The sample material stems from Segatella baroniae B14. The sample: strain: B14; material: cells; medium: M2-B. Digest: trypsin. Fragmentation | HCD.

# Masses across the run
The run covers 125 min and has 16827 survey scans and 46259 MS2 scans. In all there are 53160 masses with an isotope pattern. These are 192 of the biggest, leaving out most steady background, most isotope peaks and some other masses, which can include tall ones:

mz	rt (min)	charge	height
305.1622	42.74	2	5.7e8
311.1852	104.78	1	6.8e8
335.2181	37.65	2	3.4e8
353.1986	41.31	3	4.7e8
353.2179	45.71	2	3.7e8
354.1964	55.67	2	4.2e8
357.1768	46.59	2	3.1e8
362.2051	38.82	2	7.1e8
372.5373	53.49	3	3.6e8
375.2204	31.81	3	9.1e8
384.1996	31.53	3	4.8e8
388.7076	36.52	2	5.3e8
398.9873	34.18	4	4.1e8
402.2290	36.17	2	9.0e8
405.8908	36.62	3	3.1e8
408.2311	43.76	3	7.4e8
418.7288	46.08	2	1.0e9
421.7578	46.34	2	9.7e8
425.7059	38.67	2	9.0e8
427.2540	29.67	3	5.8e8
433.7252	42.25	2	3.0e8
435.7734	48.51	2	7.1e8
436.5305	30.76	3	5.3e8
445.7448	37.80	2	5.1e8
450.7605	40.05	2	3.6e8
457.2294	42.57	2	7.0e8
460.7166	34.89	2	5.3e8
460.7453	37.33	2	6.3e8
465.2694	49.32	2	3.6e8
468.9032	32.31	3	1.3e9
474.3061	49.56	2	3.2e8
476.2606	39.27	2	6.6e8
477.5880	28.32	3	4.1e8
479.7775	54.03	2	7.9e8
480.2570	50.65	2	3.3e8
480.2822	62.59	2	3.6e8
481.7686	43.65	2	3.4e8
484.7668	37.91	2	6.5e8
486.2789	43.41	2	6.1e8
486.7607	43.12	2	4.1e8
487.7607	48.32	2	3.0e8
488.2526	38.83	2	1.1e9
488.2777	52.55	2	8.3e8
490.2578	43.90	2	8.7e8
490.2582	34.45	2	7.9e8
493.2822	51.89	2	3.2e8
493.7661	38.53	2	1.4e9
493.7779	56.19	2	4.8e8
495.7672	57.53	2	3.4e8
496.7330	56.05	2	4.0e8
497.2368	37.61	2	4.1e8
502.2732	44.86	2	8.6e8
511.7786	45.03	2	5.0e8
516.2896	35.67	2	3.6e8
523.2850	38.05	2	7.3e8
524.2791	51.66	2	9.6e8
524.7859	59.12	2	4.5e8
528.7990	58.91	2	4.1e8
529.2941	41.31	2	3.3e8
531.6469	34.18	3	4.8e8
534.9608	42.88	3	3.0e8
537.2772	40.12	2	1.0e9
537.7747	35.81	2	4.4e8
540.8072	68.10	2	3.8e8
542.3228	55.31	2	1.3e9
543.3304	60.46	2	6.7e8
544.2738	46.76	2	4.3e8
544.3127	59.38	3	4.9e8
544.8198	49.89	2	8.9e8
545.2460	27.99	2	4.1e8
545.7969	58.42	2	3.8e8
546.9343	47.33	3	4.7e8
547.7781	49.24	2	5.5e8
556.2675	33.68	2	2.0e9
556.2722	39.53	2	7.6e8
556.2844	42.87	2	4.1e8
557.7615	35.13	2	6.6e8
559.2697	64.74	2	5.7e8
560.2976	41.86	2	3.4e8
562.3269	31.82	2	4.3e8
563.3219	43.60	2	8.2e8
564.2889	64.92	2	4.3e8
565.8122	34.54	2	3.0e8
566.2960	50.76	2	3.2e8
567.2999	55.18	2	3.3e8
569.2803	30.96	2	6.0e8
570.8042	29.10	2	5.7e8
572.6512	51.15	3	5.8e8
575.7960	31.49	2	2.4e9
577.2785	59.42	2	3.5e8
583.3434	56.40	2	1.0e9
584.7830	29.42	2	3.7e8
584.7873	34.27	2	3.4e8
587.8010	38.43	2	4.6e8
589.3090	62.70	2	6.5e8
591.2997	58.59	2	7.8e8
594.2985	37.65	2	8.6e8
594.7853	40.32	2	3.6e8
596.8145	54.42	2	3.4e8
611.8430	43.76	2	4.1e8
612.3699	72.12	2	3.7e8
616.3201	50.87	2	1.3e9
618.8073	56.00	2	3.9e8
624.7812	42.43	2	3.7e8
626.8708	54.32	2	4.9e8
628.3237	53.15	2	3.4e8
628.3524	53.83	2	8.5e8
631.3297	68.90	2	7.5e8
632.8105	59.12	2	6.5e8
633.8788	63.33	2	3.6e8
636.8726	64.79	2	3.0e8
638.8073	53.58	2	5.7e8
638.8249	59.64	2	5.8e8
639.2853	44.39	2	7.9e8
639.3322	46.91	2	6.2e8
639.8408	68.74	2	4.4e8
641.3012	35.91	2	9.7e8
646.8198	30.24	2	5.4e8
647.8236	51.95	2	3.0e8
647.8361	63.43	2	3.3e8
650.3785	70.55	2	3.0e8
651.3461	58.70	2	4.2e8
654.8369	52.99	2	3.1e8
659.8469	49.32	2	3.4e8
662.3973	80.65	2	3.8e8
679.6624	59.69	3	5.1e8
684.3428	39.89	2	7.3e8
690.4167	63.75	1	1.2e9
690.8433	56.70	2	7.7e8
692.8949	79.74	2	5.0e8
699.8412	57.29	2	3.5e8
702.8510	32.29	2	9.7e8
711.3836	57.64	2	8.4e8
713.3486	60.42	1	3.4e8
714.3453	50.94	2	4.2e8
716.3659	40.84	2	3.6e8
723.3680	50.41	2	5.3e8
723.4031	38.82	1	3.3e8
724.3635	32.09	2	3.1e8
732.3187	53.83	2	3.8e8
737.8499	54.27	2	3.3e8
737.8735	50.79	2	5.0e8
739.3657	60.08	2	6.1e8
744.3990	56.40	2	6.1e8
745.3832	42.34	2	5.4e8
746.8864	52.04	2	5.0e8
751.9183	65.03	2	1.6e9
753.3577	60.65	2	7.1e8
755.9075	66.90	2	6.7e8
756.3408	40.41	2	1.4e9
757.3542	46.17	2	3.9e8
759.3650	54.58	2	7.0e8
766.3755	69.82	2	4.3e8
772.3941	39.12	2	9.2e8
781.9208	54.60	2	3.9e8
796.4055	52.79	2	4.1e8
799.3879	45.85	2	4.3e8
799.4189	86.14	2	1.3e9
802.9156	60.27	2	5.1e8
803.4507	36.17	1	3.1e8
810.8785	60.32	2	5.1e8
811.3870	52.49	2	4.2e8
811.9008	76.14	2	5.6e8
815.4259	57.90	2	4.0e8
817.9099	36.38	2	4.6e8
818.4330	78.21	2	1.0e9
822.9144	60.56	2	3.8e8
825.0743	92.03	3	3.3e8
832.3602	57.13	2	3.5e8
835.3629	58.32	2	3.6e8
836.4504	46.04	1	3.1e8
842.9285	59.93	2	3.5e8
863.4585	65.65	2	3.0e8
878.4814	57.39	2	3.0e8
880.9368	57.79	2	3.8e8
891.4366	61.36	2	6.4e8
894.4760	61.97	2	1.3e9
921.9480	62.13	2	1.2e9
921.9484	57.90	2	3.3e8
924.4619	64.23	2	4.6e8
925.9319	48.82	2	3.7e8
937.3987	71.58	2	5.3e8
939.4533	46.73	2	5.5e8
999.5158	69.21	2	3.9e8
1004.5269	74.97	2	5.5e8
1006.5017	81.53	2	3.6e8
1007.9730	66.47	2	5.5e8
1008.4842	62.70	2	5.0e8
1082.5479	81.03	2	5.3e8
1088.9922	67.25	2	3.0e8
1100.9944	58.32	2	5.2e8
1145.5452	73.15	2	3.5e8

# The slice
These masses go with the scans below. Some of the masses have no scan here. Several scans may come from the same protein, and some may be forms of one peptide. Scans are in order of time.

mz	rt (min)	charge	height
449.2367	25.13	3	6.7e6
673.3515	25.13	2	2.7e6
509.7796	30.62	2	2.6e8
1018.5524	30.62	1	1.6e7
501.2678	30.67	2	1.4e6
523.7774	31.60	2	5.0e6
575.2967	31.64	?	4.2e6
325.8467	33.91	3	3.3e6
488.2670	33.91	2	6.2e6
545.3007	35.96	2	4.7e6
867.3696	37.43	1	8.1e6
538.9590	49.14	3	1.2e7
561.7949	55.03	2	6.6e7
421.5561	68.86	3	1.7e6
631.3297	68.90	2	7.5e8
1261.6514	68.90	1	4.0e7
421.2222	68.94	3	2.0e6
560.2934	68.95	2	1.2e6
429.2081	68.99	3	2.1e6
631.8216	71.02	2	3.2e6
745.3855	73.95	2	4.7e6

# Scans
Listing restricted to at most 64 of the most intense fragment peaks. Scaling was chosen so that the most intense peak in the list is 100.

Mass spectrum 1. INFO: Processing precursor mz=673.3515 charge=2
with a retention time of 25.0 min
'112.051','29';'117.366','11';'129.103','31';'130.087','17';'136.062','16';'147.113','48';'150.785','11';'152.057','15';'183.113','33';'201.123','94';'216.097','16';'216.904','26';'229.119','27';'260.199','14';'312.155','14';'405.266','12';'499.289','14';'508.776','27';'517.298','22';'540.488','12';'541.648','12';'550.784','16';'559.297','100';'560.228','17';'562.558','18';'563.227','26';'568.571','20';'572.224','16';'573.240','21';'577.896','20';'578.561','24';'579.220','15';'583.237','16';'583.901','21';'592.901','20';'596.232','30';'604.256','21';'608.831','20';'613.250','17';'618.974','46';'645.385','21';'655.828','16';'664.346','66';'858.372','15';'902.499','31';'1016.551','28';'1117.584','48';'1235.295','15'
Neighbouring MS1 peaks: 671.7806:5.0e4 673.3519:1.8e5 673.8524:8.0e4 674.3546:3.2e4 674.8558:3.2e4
Suggested sequence: EVTNEQKEQLK
Estimated probability: 99%
Source protein: Probable periplasmic serine endoprotease DegP-like (htrA, D8DWJ3, Segatella baroniae)
Labelled peaks: y1-H2O at 129.10, y1-NH3 at 130.09, y1 at 147.11, a2 at 201.12, internal TN at 216.10, b2 at 229.12, y2 at 260.20, b3-H2O at 312.16, y4-H2O at 499.29, y8++ at 508.78, y4 at 517.30, y9-NH3++ at 550.78, y9++ at 559.30, y10++ at 608.83, y5 at 645.39, precursor-H2O++ at 664.35, y7 at 902.50, y8 at 1016.55, y9 at 1117.58

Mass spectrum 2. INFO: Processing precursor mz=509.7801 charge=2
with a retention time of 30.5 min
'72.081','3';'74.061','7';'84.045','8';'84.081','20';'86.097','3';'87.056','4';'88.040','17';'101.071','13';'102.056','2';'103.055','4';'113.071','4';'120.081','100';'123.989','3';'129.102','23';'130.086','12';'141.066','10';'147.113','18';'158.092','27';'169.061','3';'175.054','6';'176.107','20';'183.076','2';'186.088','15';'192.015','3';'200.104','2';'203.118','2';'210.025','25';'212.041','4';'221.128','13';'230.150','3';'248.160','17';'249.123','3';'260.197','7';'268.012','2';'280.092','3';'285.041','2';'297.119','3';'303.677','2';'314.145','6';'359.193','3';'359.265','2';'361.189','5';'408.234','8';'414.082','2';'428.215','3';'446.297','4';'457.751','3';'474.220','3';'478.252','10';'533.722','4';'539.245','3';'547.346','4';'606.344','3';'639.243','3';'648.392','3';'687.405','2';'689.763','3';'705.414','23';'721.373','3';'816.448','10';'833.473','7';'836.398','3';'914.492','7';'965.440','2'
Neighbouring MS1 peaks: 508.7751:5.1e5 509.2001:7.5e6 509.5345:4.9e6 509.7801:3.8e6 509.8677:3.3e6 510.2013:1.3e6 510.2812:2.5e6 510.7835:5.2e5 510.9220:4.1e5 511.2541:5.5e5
Suggested sequence: NAQGTTSVIK
Estimated probability: 99%
Source protein: Probable periplasmic serine endoprotease DegP-like (htrA, D8DWJ3, Segatella baroniae)
Labelled peaks: Imm-V at 72.08, Imm-T at 74.06, Imm-Q-NH3 at 84.05, Imm-K-NH3 at 84.08, Imm-L/I at 86.10, a1 at 87.06, Imm-Q at 101.07, y1-H2O at 129.10, y1-NH3 at 130.09, y1 at 147.11, a2 at 158.09, b2-NH3 at 169.06, b2 at 186.09, y2 at 260.20, b3-NH3 at 297.12, b3 at 314.15, y3 at 359.27, y8-H2O++ at 408.23, y4 at 446.30, y5 at 547.35, y6 at 648.39, y7-H2O at 687.41, y7 at 705.41, y8-NH3 at 816.45, y8 at 833.47

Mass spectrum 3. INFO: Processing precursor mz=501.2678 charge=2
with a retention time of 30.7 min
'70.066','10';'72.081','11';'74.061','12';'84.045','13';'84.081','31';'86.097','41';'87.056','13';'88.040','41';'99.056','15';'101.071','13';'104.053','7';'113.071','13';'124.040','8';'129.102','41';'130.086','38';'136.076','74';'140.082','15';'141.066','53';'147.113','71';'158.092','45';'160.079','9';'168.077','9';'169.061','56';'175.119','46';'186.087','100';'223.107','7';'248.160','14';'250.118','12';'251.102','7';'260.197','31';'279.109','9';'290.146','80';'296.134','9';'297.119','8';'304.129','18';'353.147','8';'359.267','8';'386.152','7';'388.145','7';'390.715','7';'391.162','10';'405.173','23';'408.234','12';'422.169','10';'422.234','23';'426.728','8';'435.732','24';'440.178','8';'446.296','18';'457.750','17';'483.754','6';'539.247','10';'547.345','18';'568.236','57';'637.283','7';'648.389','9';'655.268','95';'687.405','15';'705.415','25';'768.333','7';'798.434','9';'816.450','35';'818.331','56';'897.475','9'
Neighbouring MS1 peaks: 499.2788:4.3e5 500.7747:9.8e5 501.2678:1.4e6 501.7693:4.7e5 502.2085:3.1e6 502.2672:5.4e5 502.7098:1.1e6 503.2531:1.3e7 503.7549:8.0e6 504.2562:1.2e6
Relative to scan 2, the neutral mass is about 17.02 Da lighter. Shared peaks include that scan's b2, y1, y2, y3, y4, y5, y6 and y7. Moved by the same mass: that scan's b3 to 297.12, y8 to 816.45.
Suggested sequence: NAQ[Ammonia-loss]GTTSVIK
Estimated probability: 85%
Source protein: Probable periplasmic serine endoprotease DegP-like (htrA, D8DWJ3, Segatella baroniae)
Labelled peaks: Imm-V at 72.08, Imm-T at 74.06, Imm-K-NH3 at 84.08, Imm-L/I at 86.10, a1 at 87.06, y1-H2O at 129.10, y1-NH3 at 130.09, y1 at 147.11, a2 at 158.09, b2-H2O at 168.08, b2-NH3 at 169.06, b2 at 186.09, y2 at 260.20, b3-H2O at 279.11, b3 at 297.12, y3 at 359.27, y9-NH3++ at 435.73, y4 at 446.30, y5 at 547.35, y6 at 648.39, y7-H2O at 687.41, y7 at 705.42, y8-H2O at 798.43, y8 at 816.45

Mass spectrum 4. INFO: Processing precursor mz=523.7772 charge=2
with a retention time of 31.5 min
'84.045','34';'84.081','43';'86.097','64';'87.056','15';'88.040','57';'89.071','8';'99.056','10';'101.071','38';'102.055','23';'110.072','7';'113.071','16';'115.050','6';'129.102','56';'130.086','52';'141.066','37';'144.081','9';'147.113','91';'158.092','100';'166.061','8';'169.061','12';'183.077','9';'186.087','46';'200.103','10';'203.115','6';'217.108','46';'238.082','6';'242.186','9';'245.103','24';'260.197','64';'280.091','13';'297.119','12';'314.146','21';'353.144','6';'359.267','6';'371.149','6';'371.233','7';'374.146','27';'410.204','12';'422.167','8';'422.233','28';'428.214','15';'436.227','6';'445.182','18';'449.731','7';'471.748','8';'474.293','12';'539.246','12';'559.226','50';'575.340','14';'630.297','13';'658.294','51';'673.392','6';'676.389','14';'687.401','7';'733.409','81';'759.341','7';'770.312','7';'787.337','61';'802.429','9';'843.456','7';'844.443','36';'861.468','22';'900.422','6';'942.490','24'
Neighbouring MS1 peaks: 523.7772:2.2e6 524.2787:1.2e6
Against scan 2, the neutral mass is about 27.99 Da heavier. Shared peaks include that scan's b2, b3, y1, y2 and y3. Shifted by that mass: that scan's y4 to 474.29, y5 to 575.34, y6 to 676.39, y7 to 733.41, y8 to 861.47.
Suggested sequence: NAQGTTS[Formyl]VIK
Estimated probability: 85%
Source protein: Probable periplasmic serine endoprotease DegP-like (htrA, D8DWJ3, Segatella baroniae)
Labelled peaks: Imm-Q-NH3 at 84.05, Imm-K-NH3 at 84.08, Imm-L/I at 86.10, a1 at 87.06, Imm-Q at 101.07, y1-H2O at 129.10, y1-NH3 at 130.09, y1 at 147.11, a2 at 158.09, b2-NH3 at 169.06, b2 at 186.09, internal AQ at 200.10, y2-H2O at 242.19, y2 at 260.20, b3-NH3 at 297.12, b3 at 314.15, y3 at 359.27, y8-H2O++ at 422.23, y4 at 474.29, y5 at 575.34, y6 at 676.39, y7 at 733.41, y8-H2O at 843.46, y8-NH3 at 844.44, y8 at 861.47

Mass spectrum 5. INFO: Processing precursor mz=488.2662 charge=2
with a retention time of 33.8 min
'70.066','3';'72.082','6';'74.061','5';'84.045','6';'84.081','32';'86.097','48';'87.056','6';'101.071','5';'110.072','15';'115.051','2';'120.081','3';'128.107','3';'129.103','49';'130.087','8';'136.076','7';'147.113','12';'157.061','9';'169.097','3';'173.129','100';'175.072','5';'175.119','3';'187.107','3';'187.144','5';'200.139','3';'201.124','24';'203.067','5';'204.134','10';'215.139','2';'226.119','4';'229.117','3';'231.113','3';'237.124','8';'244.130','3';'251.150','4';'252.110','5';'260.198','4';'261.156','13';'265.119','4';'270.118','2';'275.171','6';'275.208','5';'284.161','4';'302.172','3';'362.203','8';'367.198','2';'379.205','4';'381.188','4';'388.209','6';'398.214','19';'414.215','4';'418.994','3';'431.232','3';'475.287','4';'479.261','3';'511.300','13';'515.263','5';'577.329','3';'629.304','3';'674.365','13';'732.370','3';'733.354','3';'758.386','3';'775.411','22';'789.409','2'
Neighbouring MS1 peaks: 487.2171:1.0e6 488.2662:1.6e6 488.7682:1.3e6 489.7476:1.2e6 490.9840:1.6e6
Suggested sequence: SLTYLHNK
Estimated probability: 99%
Source protein: Probable periplasmic serine endoprotease DegP-like (htrA, D8DWJ3, Segatella baroniae)
Labelled peaks: Imm-T at 74.06, Imm-K-NH3 at 84.08, Imm-L/I at 86.10, Imm-N at 87.06, Imm-H at 110.07, y1-H2O at 129.10, y1-NH3 at 130.09, Imm-Y at 136.08, y1 at 147.11, a2 at 173.13, internal LT-CO at 187.14, b2 at 201.12, internal LT at 215.14, internal TY-CO at 237.12, y2-NH3 at 244.13, internal LH at 251.15, internal HN at 252.11, y2 at 261.16, internal TY at 265.12, b3-H2O at 284.16, b3 at 302.17, y6-H2O++ at 379.21, y3-NH3 at 381.19, y6++ at 388.21, y3 at 398.21, internal YLH at 414.22, precursor-H2O++ at 479.26, y4 at 511.30, internal TYLH at 515.26, y5 at 674.37, y6-NH3 at 758.39, y6 at 775.41

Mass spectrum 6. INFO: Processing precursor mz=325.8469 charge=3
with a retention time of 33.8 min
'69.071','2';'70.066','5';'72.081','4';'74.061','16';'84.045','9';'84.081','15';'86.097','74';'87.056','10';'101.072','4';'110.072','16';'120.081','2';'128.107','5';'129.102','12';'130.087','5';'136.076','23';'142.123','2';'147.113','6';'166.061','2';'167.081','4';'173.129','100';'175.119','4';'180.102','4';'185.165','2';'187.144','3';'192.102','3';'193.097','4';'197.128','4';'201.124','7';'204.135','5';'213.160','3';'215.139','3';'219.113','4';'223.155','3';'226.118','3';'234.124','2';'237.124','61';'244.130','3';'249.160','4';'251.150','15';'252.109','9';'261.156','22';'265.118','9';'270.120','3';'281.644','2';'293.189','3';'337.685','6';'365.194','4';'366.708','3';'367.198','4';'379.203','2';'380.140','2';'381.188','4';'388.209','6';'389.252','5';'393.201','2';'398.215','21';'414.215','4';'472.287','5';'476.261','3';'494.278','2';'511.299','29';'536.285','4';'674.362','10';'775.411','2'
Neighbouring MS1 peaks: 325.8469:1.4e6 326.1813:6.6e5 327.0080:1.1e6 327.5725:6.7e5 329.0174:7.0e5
Same neutral mass as scan 5, in a different charge state and at about the same time. Shared peaks include scan 5's b2, y1, y2, y3, y4, y5, y6 and y6++.
Suggested sequence: SLTYLHNK
Estimated probability: 99%
Source protein: Probable periplasmic serine endoprotease DegP-like (htrA, D8DWJ3, Segatella baroniae)
Labelled peaks: y1++ at 74.06, Imm-K-NH3 at 84.08, Imm-L/I at 86.10, Imm-N at 87.06, Imm-H at 110.07, y1-H2O at 129.10, y1-NH3 at 130.09, Imm-Y at 136.08, y1 at 147.11, a2 at 173.13, internal LT-CO at 187.14, internal LT-H2O at 197.13, b2 at 201.12, internal LT at 215.14, internal LH-CO at 223.16, internal TY-CO at 237.12, y2-NH3 at 244.13, internal LH at 251.15, internal HN at 252.11, y2 at 261.16, internal TY at 265.12, y5++ at 337.69, internal LHN at 365.19, y6-H2O++ at 379.20, y3-NH3 at 381.19, y6++ at 388.21, y3 at 398.22, internal YLH at 414.22, y4 at 511.30, y5 at 674.36, y6 at 775.41

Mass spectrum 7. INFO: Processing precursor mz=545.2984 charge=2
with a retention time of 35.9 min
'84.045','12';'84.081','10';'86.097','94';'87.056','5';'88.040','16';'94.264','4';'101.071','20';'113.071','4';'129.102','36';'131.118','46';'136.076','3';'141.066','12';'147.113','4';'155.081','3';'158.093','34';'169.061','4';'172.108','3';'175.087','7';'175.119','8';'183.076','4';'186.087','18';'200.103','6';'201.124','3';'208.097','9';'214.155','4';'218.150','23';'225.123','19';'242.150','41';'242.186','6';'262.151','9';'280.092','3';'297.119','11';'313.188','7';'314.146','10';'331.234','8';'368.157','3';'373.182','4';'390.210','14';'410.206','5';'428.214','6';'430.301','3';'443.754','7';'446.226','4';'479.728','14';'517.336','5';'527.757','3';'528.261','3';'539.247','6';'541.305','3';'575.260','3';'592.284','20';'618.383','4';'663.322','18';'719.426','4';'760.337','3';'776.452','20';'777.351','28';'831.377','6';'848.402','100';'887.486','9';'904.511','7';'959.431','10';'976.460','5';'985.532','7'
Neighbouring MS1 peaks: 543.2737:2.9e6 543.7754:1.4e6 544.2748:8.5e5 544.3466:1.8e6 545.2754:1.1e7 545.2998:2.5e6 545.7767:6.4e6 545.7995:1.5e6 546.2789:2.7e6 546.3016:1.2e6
Relative to scan 2, this peptide measures about 71.04 Da heavier. Recurring here: scan 2's b2 and b3. Moved by the same mass: that scan's y1 to 218.15 (y2 here), y2 to 331.23 (y3 here), y3 to 430.30 (y4 here), y4 to 517.34 (y5 here), y5 to 618.38 (y6 here).
Suggested sequence: NAQGTTSVIKA
Estimated probability: 99%
Source protein: Probable periplasmic serine endoprotease DegP-like (htrA, D8DWJ3, Segatella baroniae)
Labelled peaks: Imm-Q-NH3 at 84.05, Imm-K-NH3 at 84.08, Imm-L/I at 86.10, a1 at 87.06, Imm-Q at 101.07, a2 at 158.09, b2-NH3 at 169.06, b2 at 186.09, y2-NH3 at 201.12, y2 at 218.15, b3-NH3 at 297.12, b3 at 314.15, y3 at 331.23, y4 at 430.30, y9-H2O++ at 443.75, y5 at 517.34, y6 at 618.38, y7 at 719.43, y8 at 776.45, y9-NH3 at 887.49, y9 at 904.51

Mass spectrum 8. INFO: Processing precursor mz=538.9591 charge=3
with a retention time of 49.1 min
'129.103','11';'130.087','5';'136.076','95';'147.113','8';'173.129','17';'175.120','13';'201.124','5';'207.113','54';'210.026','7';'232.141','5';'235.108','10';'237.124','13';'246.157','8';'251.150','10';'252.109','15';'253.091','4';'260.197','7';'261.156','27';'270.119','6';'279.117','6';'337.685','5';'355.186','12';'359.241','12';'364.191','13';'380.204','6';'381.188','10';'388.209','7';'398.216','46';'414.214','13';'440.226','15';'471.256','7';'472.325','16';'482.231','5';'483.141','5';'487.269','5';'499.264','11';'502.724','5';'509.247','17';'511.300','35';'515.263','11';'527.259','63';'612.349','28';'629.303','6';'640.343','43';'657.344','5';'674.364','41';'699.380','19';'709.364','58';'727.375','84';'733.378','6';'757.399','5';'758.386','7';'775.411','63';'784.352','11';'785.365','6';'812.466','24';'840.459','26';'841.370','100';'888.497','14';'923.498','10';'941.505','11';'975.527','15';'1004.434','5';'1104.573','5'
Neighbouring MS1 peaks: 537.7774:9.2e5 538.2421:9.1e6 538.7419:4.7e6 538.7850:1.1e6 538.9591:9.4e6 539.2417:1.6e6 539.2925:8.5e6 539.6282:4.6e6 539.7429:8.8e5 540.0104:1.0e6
Against scan 6, this peptide measures about 639.34 Da heavier. Shared peaks include scan 6's y1, y2, y3, y4, y5, y5++, y6 and y6++. Shifted by that mass: scan 6's b2 to 840.46 (b8 here).
Suggested sequence: RPGESLSLTYLHNK
Estimated probability: 99%
Source protein: Probable periplasmic serine endoprotease DegP-like (htrA, D8DWJ3, Segatella baroniae)
Labelled peaks: y1-H2O at 129.10, y1-NH3 at 130.09, Imm-Y at 136.08, y1 at 147.11, internal SL-CO at 173.13, internal SL at 201.12, internal LH at 251.15, internal HN at 252.11, y2 at 261.16, y5++ at 337.69, b7-H2O++ at 355.19, b7++ at 364.19, y3-H2O at 380.20, y3-NH3 at 381.19, y6++ at 388.21, y3 at 398.22, internal YLH at 414.21, b4 at 440.23, b9++ at 471.26, a5 at 499.26, b5-H2O at 509.25, y4 at 511.30, internal TYLH at 515.26, b5 at 527.26, a6 at 612.35, b6 at 640.34, y5-NH3 at 657.34, y5 at 674.36, a7 at 699.38, b7-H2O at 709.36, b7 at 727.38, y6-H2O at 757.40, y6-NH3 at 758.39, y6 at 775.41, a8 at 812.47, b8 at 840.46, y7 at 888.50, b9-H2O at 923.50, b9 at 941.51, y8 at 975.53, b10 at 1104.57

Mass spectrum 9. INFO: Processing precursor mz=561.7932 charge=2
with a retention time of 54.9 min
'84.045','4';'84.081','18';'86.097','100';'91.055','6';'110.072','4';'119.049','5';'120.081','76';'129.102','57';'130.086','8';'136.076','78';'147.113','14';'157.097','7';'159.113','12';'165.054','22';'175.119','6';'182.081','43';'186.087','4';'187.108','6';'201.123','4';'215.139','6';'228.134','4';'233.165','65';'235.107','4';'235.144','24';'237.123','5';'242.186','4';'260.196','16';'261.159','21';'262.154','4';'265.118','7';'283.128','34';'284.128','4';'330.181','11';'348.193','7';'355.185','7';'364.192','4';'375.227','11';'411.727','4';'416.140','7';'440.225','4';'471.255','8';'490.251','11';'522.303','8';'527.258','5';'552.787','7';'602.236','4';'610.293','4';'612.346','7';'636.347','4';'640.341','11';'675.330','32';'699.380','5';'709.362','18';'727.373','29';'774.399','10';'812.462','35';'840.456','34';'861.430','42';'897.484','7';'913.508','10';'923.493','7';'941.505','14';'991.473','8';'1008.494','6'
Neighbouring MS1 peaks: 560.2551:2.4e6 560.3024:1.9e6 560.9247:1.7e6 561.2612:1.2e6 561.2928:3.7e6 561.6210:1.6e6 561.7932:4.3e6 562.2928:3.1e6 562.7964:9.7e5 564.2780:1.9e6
Compared with scan 8, this peptide measures about 492.28 Da lighter. The peaks in common include that scan's b4, b5, b6, b7, b7++, b8, b9 and b9++. Shifted by that mass: scan 8's y5 to 182.08 (y1 here), y6 to 283.13 (y2 here).
Suggested sequence: RPGESLSLTY
Estimated probability: 99%
Source protein: Probable periplasmic serine endoprotease DegP-like (htrA, D8DWJ3, Segatella baroniae)
Labelled peaks: Imm-E-H2O at 84.05, Imm-L/I at 86.10, Imm-Y at 136.08, y1 at 182.08, y2-H2O at 265.12, y2 at 283.13, b7-H2O++ at 355.19, b7++ at 364.19, b8-H2O++ at 411.73, b4 at 440.23, b9++ at 471.26, b5 at 527.26, precursor-H2O++ at 552.79, a6 at 612.35, b6 at 640.34, a7 at 699.38, b7-H2O at 709.36, b7 at 727.37, a8 at 812.46, b8 at 840.46, a9 at 913.51, b9-H2O at 923.49, b9 at 941.51

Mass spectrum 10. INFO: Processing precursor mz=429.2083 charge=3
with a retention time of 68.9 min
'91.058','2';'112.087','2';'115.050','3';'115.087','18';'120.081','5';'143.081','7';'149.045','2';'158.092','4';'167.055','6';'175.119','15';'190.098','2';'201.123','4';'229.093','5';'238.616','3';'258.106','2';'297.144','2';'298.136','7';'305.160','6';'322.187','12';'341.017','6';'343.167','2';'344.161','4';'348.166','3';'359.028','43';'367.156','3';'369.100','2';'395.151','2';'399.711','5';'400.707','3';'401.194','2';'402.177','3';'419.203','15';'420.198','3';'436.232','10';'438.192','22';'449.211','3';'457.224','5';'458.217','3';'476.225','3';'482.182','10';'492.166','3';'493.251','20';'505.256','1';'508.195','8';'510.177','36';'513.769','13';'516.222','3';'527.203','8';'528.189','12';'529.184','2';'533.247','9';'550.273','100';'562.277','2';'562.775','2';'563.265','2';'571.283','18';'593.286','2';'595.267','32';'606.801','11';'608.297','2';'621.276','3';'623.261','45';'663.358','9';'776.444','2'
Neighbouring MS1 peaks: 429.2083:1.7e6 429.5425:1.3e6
Suggested sequence: AADLDILGGNFR, carrying an aluminium ion in place of three protons (+23.958 Da) at an undetermined site
Estimated probability: 90%
Source protein: Probable periplasmic serine endoprotease DegP-like (htrA, D8DWJ3, Segatella baroniae)
Labelled peaks: Imm-R-NH3 at 112.09, internal GG at 115.05, a2 at 115.09, Imm-F at 120.08, b2 at 143.08, y1-NH3 at 158.09, y1 at 175.12, internal GGN at 229.09, y4-NH3++ at 238.62, b3 at 258.11, y2-NH3 at 305.16, y2 at 322.19, y3-NH3 at 419.20, y3 at 436.23, y8-H2O++ at 449.21, y8++ at 458.22, y4-NH3 at 476.23, a5 at 482.18, b5-H2O at 492.17, y4 at 493.25, b5 at 510.18, y5-NH3 at 533.25, y5 at 550.27, y10-H2O++ at 563.27, a6 at 595.27, b6 at 623.26, y6 at 663.36, y7 at 776.44

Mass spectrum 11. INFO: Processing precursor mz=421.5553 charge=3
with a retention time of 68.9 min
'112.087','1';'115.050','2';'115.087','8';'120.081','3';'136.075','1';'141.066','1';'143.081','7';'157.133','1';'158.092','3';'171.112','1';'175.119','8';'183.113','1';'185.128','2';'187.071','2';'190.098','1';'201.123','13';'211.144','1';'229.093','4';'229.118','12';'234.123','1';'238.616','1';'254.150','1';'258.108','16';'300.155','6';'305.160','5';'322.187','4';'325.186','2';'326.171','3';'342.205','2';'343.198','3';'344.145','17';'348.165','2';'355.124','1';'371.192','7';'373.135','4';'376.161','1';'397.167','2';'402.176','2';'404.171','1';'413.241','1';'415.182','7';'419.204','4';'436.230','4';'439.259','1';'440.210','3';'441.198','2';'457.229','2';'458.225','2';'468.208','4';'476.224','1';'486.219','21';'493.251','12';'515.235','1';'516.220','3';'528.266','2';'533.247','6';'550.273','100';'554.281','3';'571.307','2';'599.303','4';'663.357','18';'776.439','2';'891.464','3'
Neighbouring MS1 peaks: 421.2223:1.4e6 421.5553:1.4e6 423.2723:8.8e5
Suggested sequence: AADLDILGGNFR at M+1
Estimated probability: 99%
Source protein: Probable periplasmic serine endoprotease DegP-like (htrA, D8DWJ3, Segatella baroniae)
Labelled peaks: Imm-R-NH3 at 112.09, internal GG at 115.05, a2 at 115.09, Imm-F at 120.08, b2 at 143.08, y1-NH3 at 158.09, internal LG at 171.11, y1 at 175.12, internal AD at 187.07, internal DL-CO at 201.12, internal GGN at 229.09, internal DL at 229.12, y4-NH3++ at 238.62, b3 at 258.11, internal ADL at 300.16, y2-NH3 at 305.16, y2 at 322.19, internal LDI at 342.21, a4 at 343.20, internal DLD at 344.15, b4 at 371.19, internal GGNF at 376.16, internal ADLD at 415.18, y3-NH3 at 419.20, y3 at 436.23, internal DLDI at 457.23, a5 at 458.23, b5-H2O at 468.21, y4-NH3 at 476.22, b5 at 486.22, y4 at 493.25, y5-NH3 at 533.25, y5 at 550.27, a6 at 571.31, b6 at 599.30, y6 at 663.36, y7 at 776.44, y8 at 891.46

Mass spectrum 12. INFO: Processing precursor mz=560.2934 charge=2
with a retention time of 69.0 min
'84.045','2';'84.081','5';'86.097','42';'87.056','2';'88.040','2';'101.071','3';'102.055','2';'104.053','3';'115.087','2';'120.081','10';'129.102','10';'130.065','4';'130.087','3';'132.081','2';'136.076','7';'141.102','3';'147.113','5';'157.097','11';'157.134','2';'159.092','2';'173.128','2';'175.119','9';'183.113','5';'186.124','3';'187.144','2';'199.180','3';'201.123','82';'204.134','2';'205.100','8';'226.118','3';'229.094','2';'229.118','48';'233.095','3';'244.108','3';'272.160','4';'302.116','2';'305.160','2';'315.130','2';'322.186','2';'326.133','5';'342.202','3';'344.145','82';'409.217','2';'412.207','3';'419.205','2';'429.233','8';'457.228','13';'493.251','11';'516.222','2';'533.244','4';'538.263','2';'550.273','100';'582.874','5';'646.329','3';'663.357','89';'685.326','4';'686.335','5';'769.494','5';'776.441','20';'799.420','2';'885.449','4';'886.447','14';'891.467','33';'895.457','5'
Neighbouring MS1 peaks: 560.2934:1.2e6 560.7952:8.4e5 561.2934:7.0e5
Relative to scan 10, the neutral mass is about 166.03 Da lighter. Recurring here: that scan's y1, y2, y4, y5, y6 and y7. Shifted by that mass: scan 10's b5 to 344.15 (b3 here), b6 to 457.23 (b4 here).
Suggested sequence: DLDILGGNFR
Estimated probability: 99%
Source protein: Probable periplasmic serine endoprotease DegP-like (htrA, D8DWJ3, Segatella baroniae)
Labelled peaks: Imm-L/I at 86.10, Imm-N at 87.06, a1 at 88.04, Imm-F at 120.08, y1 at 175.12, a2 at 201.12, internal GGN at 229.09, b2 at 229.12, y2-NH3 at 305.16, y2 at 322.19, b3-H2O at 326.13, internal LDI at 342.20, b3 at 344.15, y3-NH3 at 419.21, a4 at 429.23, b4 at 457.23, y4 at 493.25, y5-NH3 at 533.24, y5 at 550.27, y6-NH3 at 646.33, y6 at 663.36, y7 at 776.44, y8 at 891.47

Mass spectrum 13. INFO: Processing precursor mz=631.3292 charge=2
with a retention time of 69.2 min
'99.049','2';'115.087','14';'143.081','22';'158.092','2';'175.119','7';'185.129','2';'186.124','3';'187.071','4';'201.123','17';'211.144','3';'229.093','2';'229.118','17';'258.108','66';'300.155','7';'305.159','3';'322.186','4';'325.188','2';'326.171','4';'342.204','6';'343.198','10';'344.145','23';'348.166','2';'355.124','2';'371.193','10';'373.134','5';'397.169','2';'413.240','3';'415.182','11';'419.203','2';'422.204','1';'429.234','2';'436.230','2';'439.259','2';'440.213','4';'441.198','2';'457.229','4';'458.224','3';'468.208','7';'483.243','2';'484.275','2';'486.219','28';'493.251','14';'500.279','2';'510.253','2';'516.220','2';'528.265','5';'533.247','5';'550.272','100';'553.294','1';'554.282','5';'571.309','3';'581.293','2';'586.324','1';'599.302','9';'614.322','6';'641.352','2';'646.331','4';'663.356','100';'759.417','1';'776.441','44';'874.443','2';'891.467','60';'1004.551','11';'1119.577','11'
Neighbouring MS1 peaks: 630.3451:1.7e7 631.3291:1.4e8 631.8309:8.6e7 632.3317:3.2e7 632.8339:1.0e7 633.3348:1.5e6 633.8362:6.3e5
Against scan 10, this peptide measures about 23.96 Da lighter. Recurring here: scan 10's b3, y1, y2, y3, y4, y5, y6 and y7. Shifted by that mass: that scan's b5 to 486.22, b6 to 599.30.
Suggested sequence: AADLDILGGNFR
Estimated probability: 99%
Source protein: Probable periplasmic serine endoprotease DegP-like (htrA, D8DWJ3, Segatella baroniae)
Labelled peaks: a2 at 115.09, b2 at 143.08, y1-NH3 at 158.09, y1 at 175.12, internal AD at 187.07, internal DL-CO at 201.12, internal GGN at 229.09, internal DL at 229.12, b3 at 258.11, internal ADL at 300.16, y2-NH3 at 305.16, y2 at 322.19, internal LDI at 342.20, a4 at 343.20, internal DLD at 344.15, b4 at 371.19, internal ADLD at 415.18, y3-NH3 at 419.20, y3 at 436.23, internal DLDI at 457.23, a5 at 458.22, b5-H2O at 468.21, b5 at 486.22, y4 at 493.25, y5-NH3 at 533.25, y5 at 550.27, a6 at 571.31, b6-H2O at 581.29, b6 at 599.30, y6-NH3 at 646.33, y6 at 663.36, y7-NH3 at 759.42, y7 at 776.44, y8-NH3 at 874.44, y8 at 891.47, y9 at 1004.55, y10 at 1119.58

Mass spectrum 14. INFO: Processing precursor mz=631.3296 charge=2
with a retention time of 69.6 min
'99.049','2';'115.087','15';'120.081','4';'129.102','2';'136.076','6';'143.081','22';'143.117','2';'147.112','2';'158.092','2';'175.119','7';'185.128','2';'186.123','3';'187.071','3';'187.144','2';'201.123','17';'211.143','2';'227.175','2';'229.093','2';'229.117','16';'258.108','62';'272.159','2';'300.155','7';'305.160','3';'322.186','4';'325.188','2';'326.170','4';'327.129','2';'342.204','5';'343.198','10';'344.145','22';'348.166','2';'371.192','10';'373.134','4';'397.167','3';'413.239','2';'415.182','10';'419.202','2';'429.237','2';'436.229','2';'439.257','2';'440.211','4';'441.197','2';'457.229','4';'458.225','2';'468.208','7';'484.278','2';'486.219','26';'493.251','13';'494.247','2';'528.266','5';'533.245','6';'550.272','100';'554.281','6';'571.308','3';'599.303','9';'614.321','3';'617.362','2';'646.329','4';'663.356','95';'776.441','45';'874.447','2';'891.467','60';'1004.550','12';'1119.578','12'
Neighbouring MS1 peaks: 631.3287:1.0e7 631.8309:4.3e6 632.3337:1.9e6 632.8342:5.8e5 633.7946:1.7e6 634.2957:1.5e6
The same precursor as scan 13 and at about the same time. Shared peaks include that scan's y3, y4, y5, y6, y7, y8, y9 and y10.
Suggested sequence: AADLDILGGNFR
Estimated probability: 99%
Source protein: Probable periplasmic serine endoprotease DegP-like (htrA, D8DWJ3, Segatella baroniae)
Labelled peaks: a2 at 115.09, Imm-F at 120.08, b2 at 143.08, y1-NH3 at 158.09, y1 at 175.12, internal AD at 187.07, internal DL-CO at 201.12, internal IL at 227.18, internal GGN at 229.09, internal DL at 229.12, b3 at 258.11, internal ADL at 300.16, y2-NH3 at 305.16, y2 at 322.19, internal LDI at 342.20, a4 at 343.20, internal DLD at 344.15, b4 at 371.19, internal ADLD at 415.18, y3-NH3 at 419.20, y3 at 436.23, internal DLDI at 457.23, a5 at 458.23, b5-H2O at 468.21, b5 at 486.22, y4 at 493.25, y5-NH3 at 533.25, y5 at 550.27, a6 at 571.31, b6 at 599.30, y6-NH3 at 646.33, y6 at 663.36, y7 at 776.44, y8-NH3 at 874.45, y8 at 891.47, y9 at 1004.55, y10 at 1119.58

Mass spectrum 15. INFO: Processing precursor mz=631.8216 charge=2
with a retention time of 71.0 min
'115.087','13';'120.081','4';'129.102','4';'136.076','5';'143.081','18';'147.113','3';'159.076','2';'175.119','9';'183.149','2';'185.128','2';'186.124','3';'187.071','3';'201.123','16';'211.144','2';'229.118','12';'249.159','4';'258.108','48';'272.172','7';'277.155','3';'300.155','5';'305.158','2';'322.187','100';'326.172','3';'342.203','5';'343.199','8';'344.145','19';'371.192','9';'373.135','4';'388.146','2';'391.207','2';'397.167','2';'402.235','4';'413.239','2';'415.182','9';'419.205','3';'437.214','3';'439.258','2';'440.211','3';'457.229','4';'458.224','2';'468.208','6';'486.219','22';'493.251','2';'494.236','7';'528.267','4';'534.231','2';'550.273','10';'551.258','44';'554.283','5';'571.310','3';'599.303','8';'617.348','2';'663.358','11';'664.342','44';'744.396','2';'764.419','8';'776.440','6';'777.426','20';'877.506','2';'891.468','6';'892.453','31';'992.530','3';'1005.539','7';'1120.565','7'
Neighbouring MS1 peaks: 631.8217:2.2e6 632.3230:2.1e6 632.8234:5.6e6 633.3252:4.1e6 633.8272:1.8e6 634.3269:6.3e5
Compared with scan 14, this peptide measures about 0.98 Da heavier. Shared peaks include that scan's b2, b3, b4, b5, b6, y1 and y2. Moved by the same mass: scan 14's y3 to 437.21, y4 to 494.24, y5 to 551.26, y6 to 664.34, y7 to 777.43.
Suggested sequence: AADLDILGGN[Deamidated]FR
Estimated probability: 99%
Source protein: Probable periplasmic serine endoprotease DegP-like (htrA, D8DWJ3, Segatella baroniae)
Labelled peaks: a2 at 115.09, Imm-F at 120.08, b2 at 143.08, internal AD-CO at 159.08, y1 at 175.12, internal AD at 187.07, internal DL-CO at 201.12, internal DL at 229.12, b3 at 258.11, internal ADL at 300.16, y2-NH3 at 305.16, y2 at 322.19, internal LDI at 342.20, a4 at 343.20, internal DLD at 344.15, b4 at 371.19, internal ADLD at 415.18, y3-H2O at 419.21, y3 at 437.21, internal DLDI at 457.23, a5 at 458.22, b5-H2O at 468.21, b5 at 486.22, y4 at 494.24, y5-NH3 at 534.23, y5 at 551.26, a6 at 571.31, b6 at 599.30, y6 at 664.34, y7 at 777.43, y8 at 892.45, y9 at 1005.54, y10 at 1120.57

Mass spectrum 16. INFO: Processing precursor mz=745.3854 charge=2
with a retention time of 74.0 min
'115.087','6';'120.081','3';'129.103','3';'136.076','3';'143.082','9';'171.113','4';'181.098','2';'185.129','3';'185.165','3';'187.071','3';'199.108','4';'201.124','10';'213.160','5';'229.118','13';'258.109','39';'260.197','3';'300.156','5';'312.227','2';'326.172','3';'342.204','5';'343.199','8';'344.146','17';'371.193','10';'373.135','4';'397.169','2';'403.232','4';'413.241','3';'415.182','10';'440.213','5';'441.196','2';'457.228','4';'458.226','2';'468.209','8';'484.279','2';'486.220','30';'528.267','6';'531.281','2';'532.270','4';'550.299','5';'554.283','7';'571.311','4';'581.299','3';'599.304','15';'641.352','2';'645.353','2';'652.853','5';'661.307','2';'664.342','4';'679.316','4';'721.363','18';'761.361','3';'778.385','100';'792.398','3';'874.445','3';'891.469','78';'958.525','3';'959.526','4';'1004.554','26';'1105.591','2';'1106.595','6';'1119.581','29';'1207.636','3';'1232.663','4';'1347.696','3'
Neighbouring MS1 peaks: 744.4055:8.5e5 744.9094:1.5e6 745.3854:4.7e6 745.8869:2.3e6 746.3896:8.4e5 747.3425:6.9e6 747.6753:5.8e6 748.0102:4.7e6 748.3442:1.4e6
Compared with scan 14, the neutral mass is about 228.11 Da heavier. Shared peaks include scan 14's b2, b3, b4, b5 and b6. Moved by the same mass: that scan's y1 to 403.23 (y3 here), y2 to 550.30 (y4 here), y3 to 664.34 (y5 here), y4 to 721.36 (y6 here), y5 to 778.39 (y7 here).
Suggested sequence: AADLDILGGNFREV
Estimated probability: 99%
Source protein: Probable periplasmic serine endoprotease DegP-like (htrA, D8DWJ3, Segatella baroniae)
Labelled peaks: a2 at 115.09, Imm-F at 120.08, b2 at 143.08, internal LG at 171.11, internal AD at 187.07, y2-H2O at 229.12, b3 at 258.11, internal ADL at 300.16, internal LDI at 342.20, a4 at 343.20, internal DLD at 344.15, b4 at 371.19, y3 at 403.23, internal ADLD at 415.18, internal DLDI at 457.23, a5 at 458.23, b5-H2O at 468.21, b5 at 486.22, y4 at 550.30, a6 at 571.31, b6-H2O at 581.30, b6 at 599.30, y5 at 664.34, y6 at 721.36, y7-NH3 at 761.36, y7 at 778.39, y8-NH3 at 874.45, y8 at 891.47, y9 at 1004.55, y10 at 1119.58, y11 at 1232.66, y12 at 1347.70

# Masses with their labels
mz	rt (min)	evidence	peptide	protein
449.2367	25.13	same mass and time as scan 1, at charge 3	EVTNEQKEQLK	htrA
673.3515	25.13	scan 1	EVTNEQKEQLK	htrA
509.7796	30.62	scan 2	NAQGTTSVIK	htrA
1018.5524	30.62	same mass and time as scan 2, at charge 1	NAQGTTSVIK	htrA
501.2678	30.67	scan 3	NAQ[Ammonia-loss]GTTSVIK	htrA
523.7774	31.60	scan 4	NAQGTTS[Formyl]VIK	htrA
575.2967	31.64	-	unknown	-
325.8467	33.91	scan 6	SLTYLHNK	htrA
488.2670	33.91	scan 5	SLTYLHNK	htrA
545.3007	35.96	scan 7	NAQGTTSVIKA	htrA
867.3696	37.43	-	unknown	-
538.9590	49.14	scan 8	RPGESLSLTYLHNK	htrA
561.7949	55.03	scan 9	RPGESLSLTY	htrA
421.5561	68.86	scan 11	AADLDILGGNFR at M+1	htrA
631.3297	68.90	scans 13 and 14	AADLDILGGNFR	htrA
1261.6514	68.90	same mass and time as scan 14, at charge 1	AADLDILGGNFR	htrA
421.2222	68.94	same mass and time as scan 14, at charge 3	AADLDILGGNFR	htrA
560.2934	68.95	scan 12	DLDILGGNFR	htrA
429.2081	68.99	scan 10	AADLDILGGNFR with an aluminium ion in place of three protons (+23.958 Da); the site is not settled	htrA
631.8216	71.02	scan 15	AADLDILGGN[Deamidated]FR	htrA
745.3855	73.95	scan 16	AADLDILGGNFREV	htrA

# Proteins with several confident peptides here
- Scans 1, 2, 3, 4, 5, 6, 7, 8, 9, 10, 11, 12, 13, 14, 15 and 16: 9 peptides of Probable periplasmic serine endoprotease DegP-like (htrA, D8DWJ3, Segatella baroniae). These scans cover residues 360-373 and 384-416 of its 492 residues.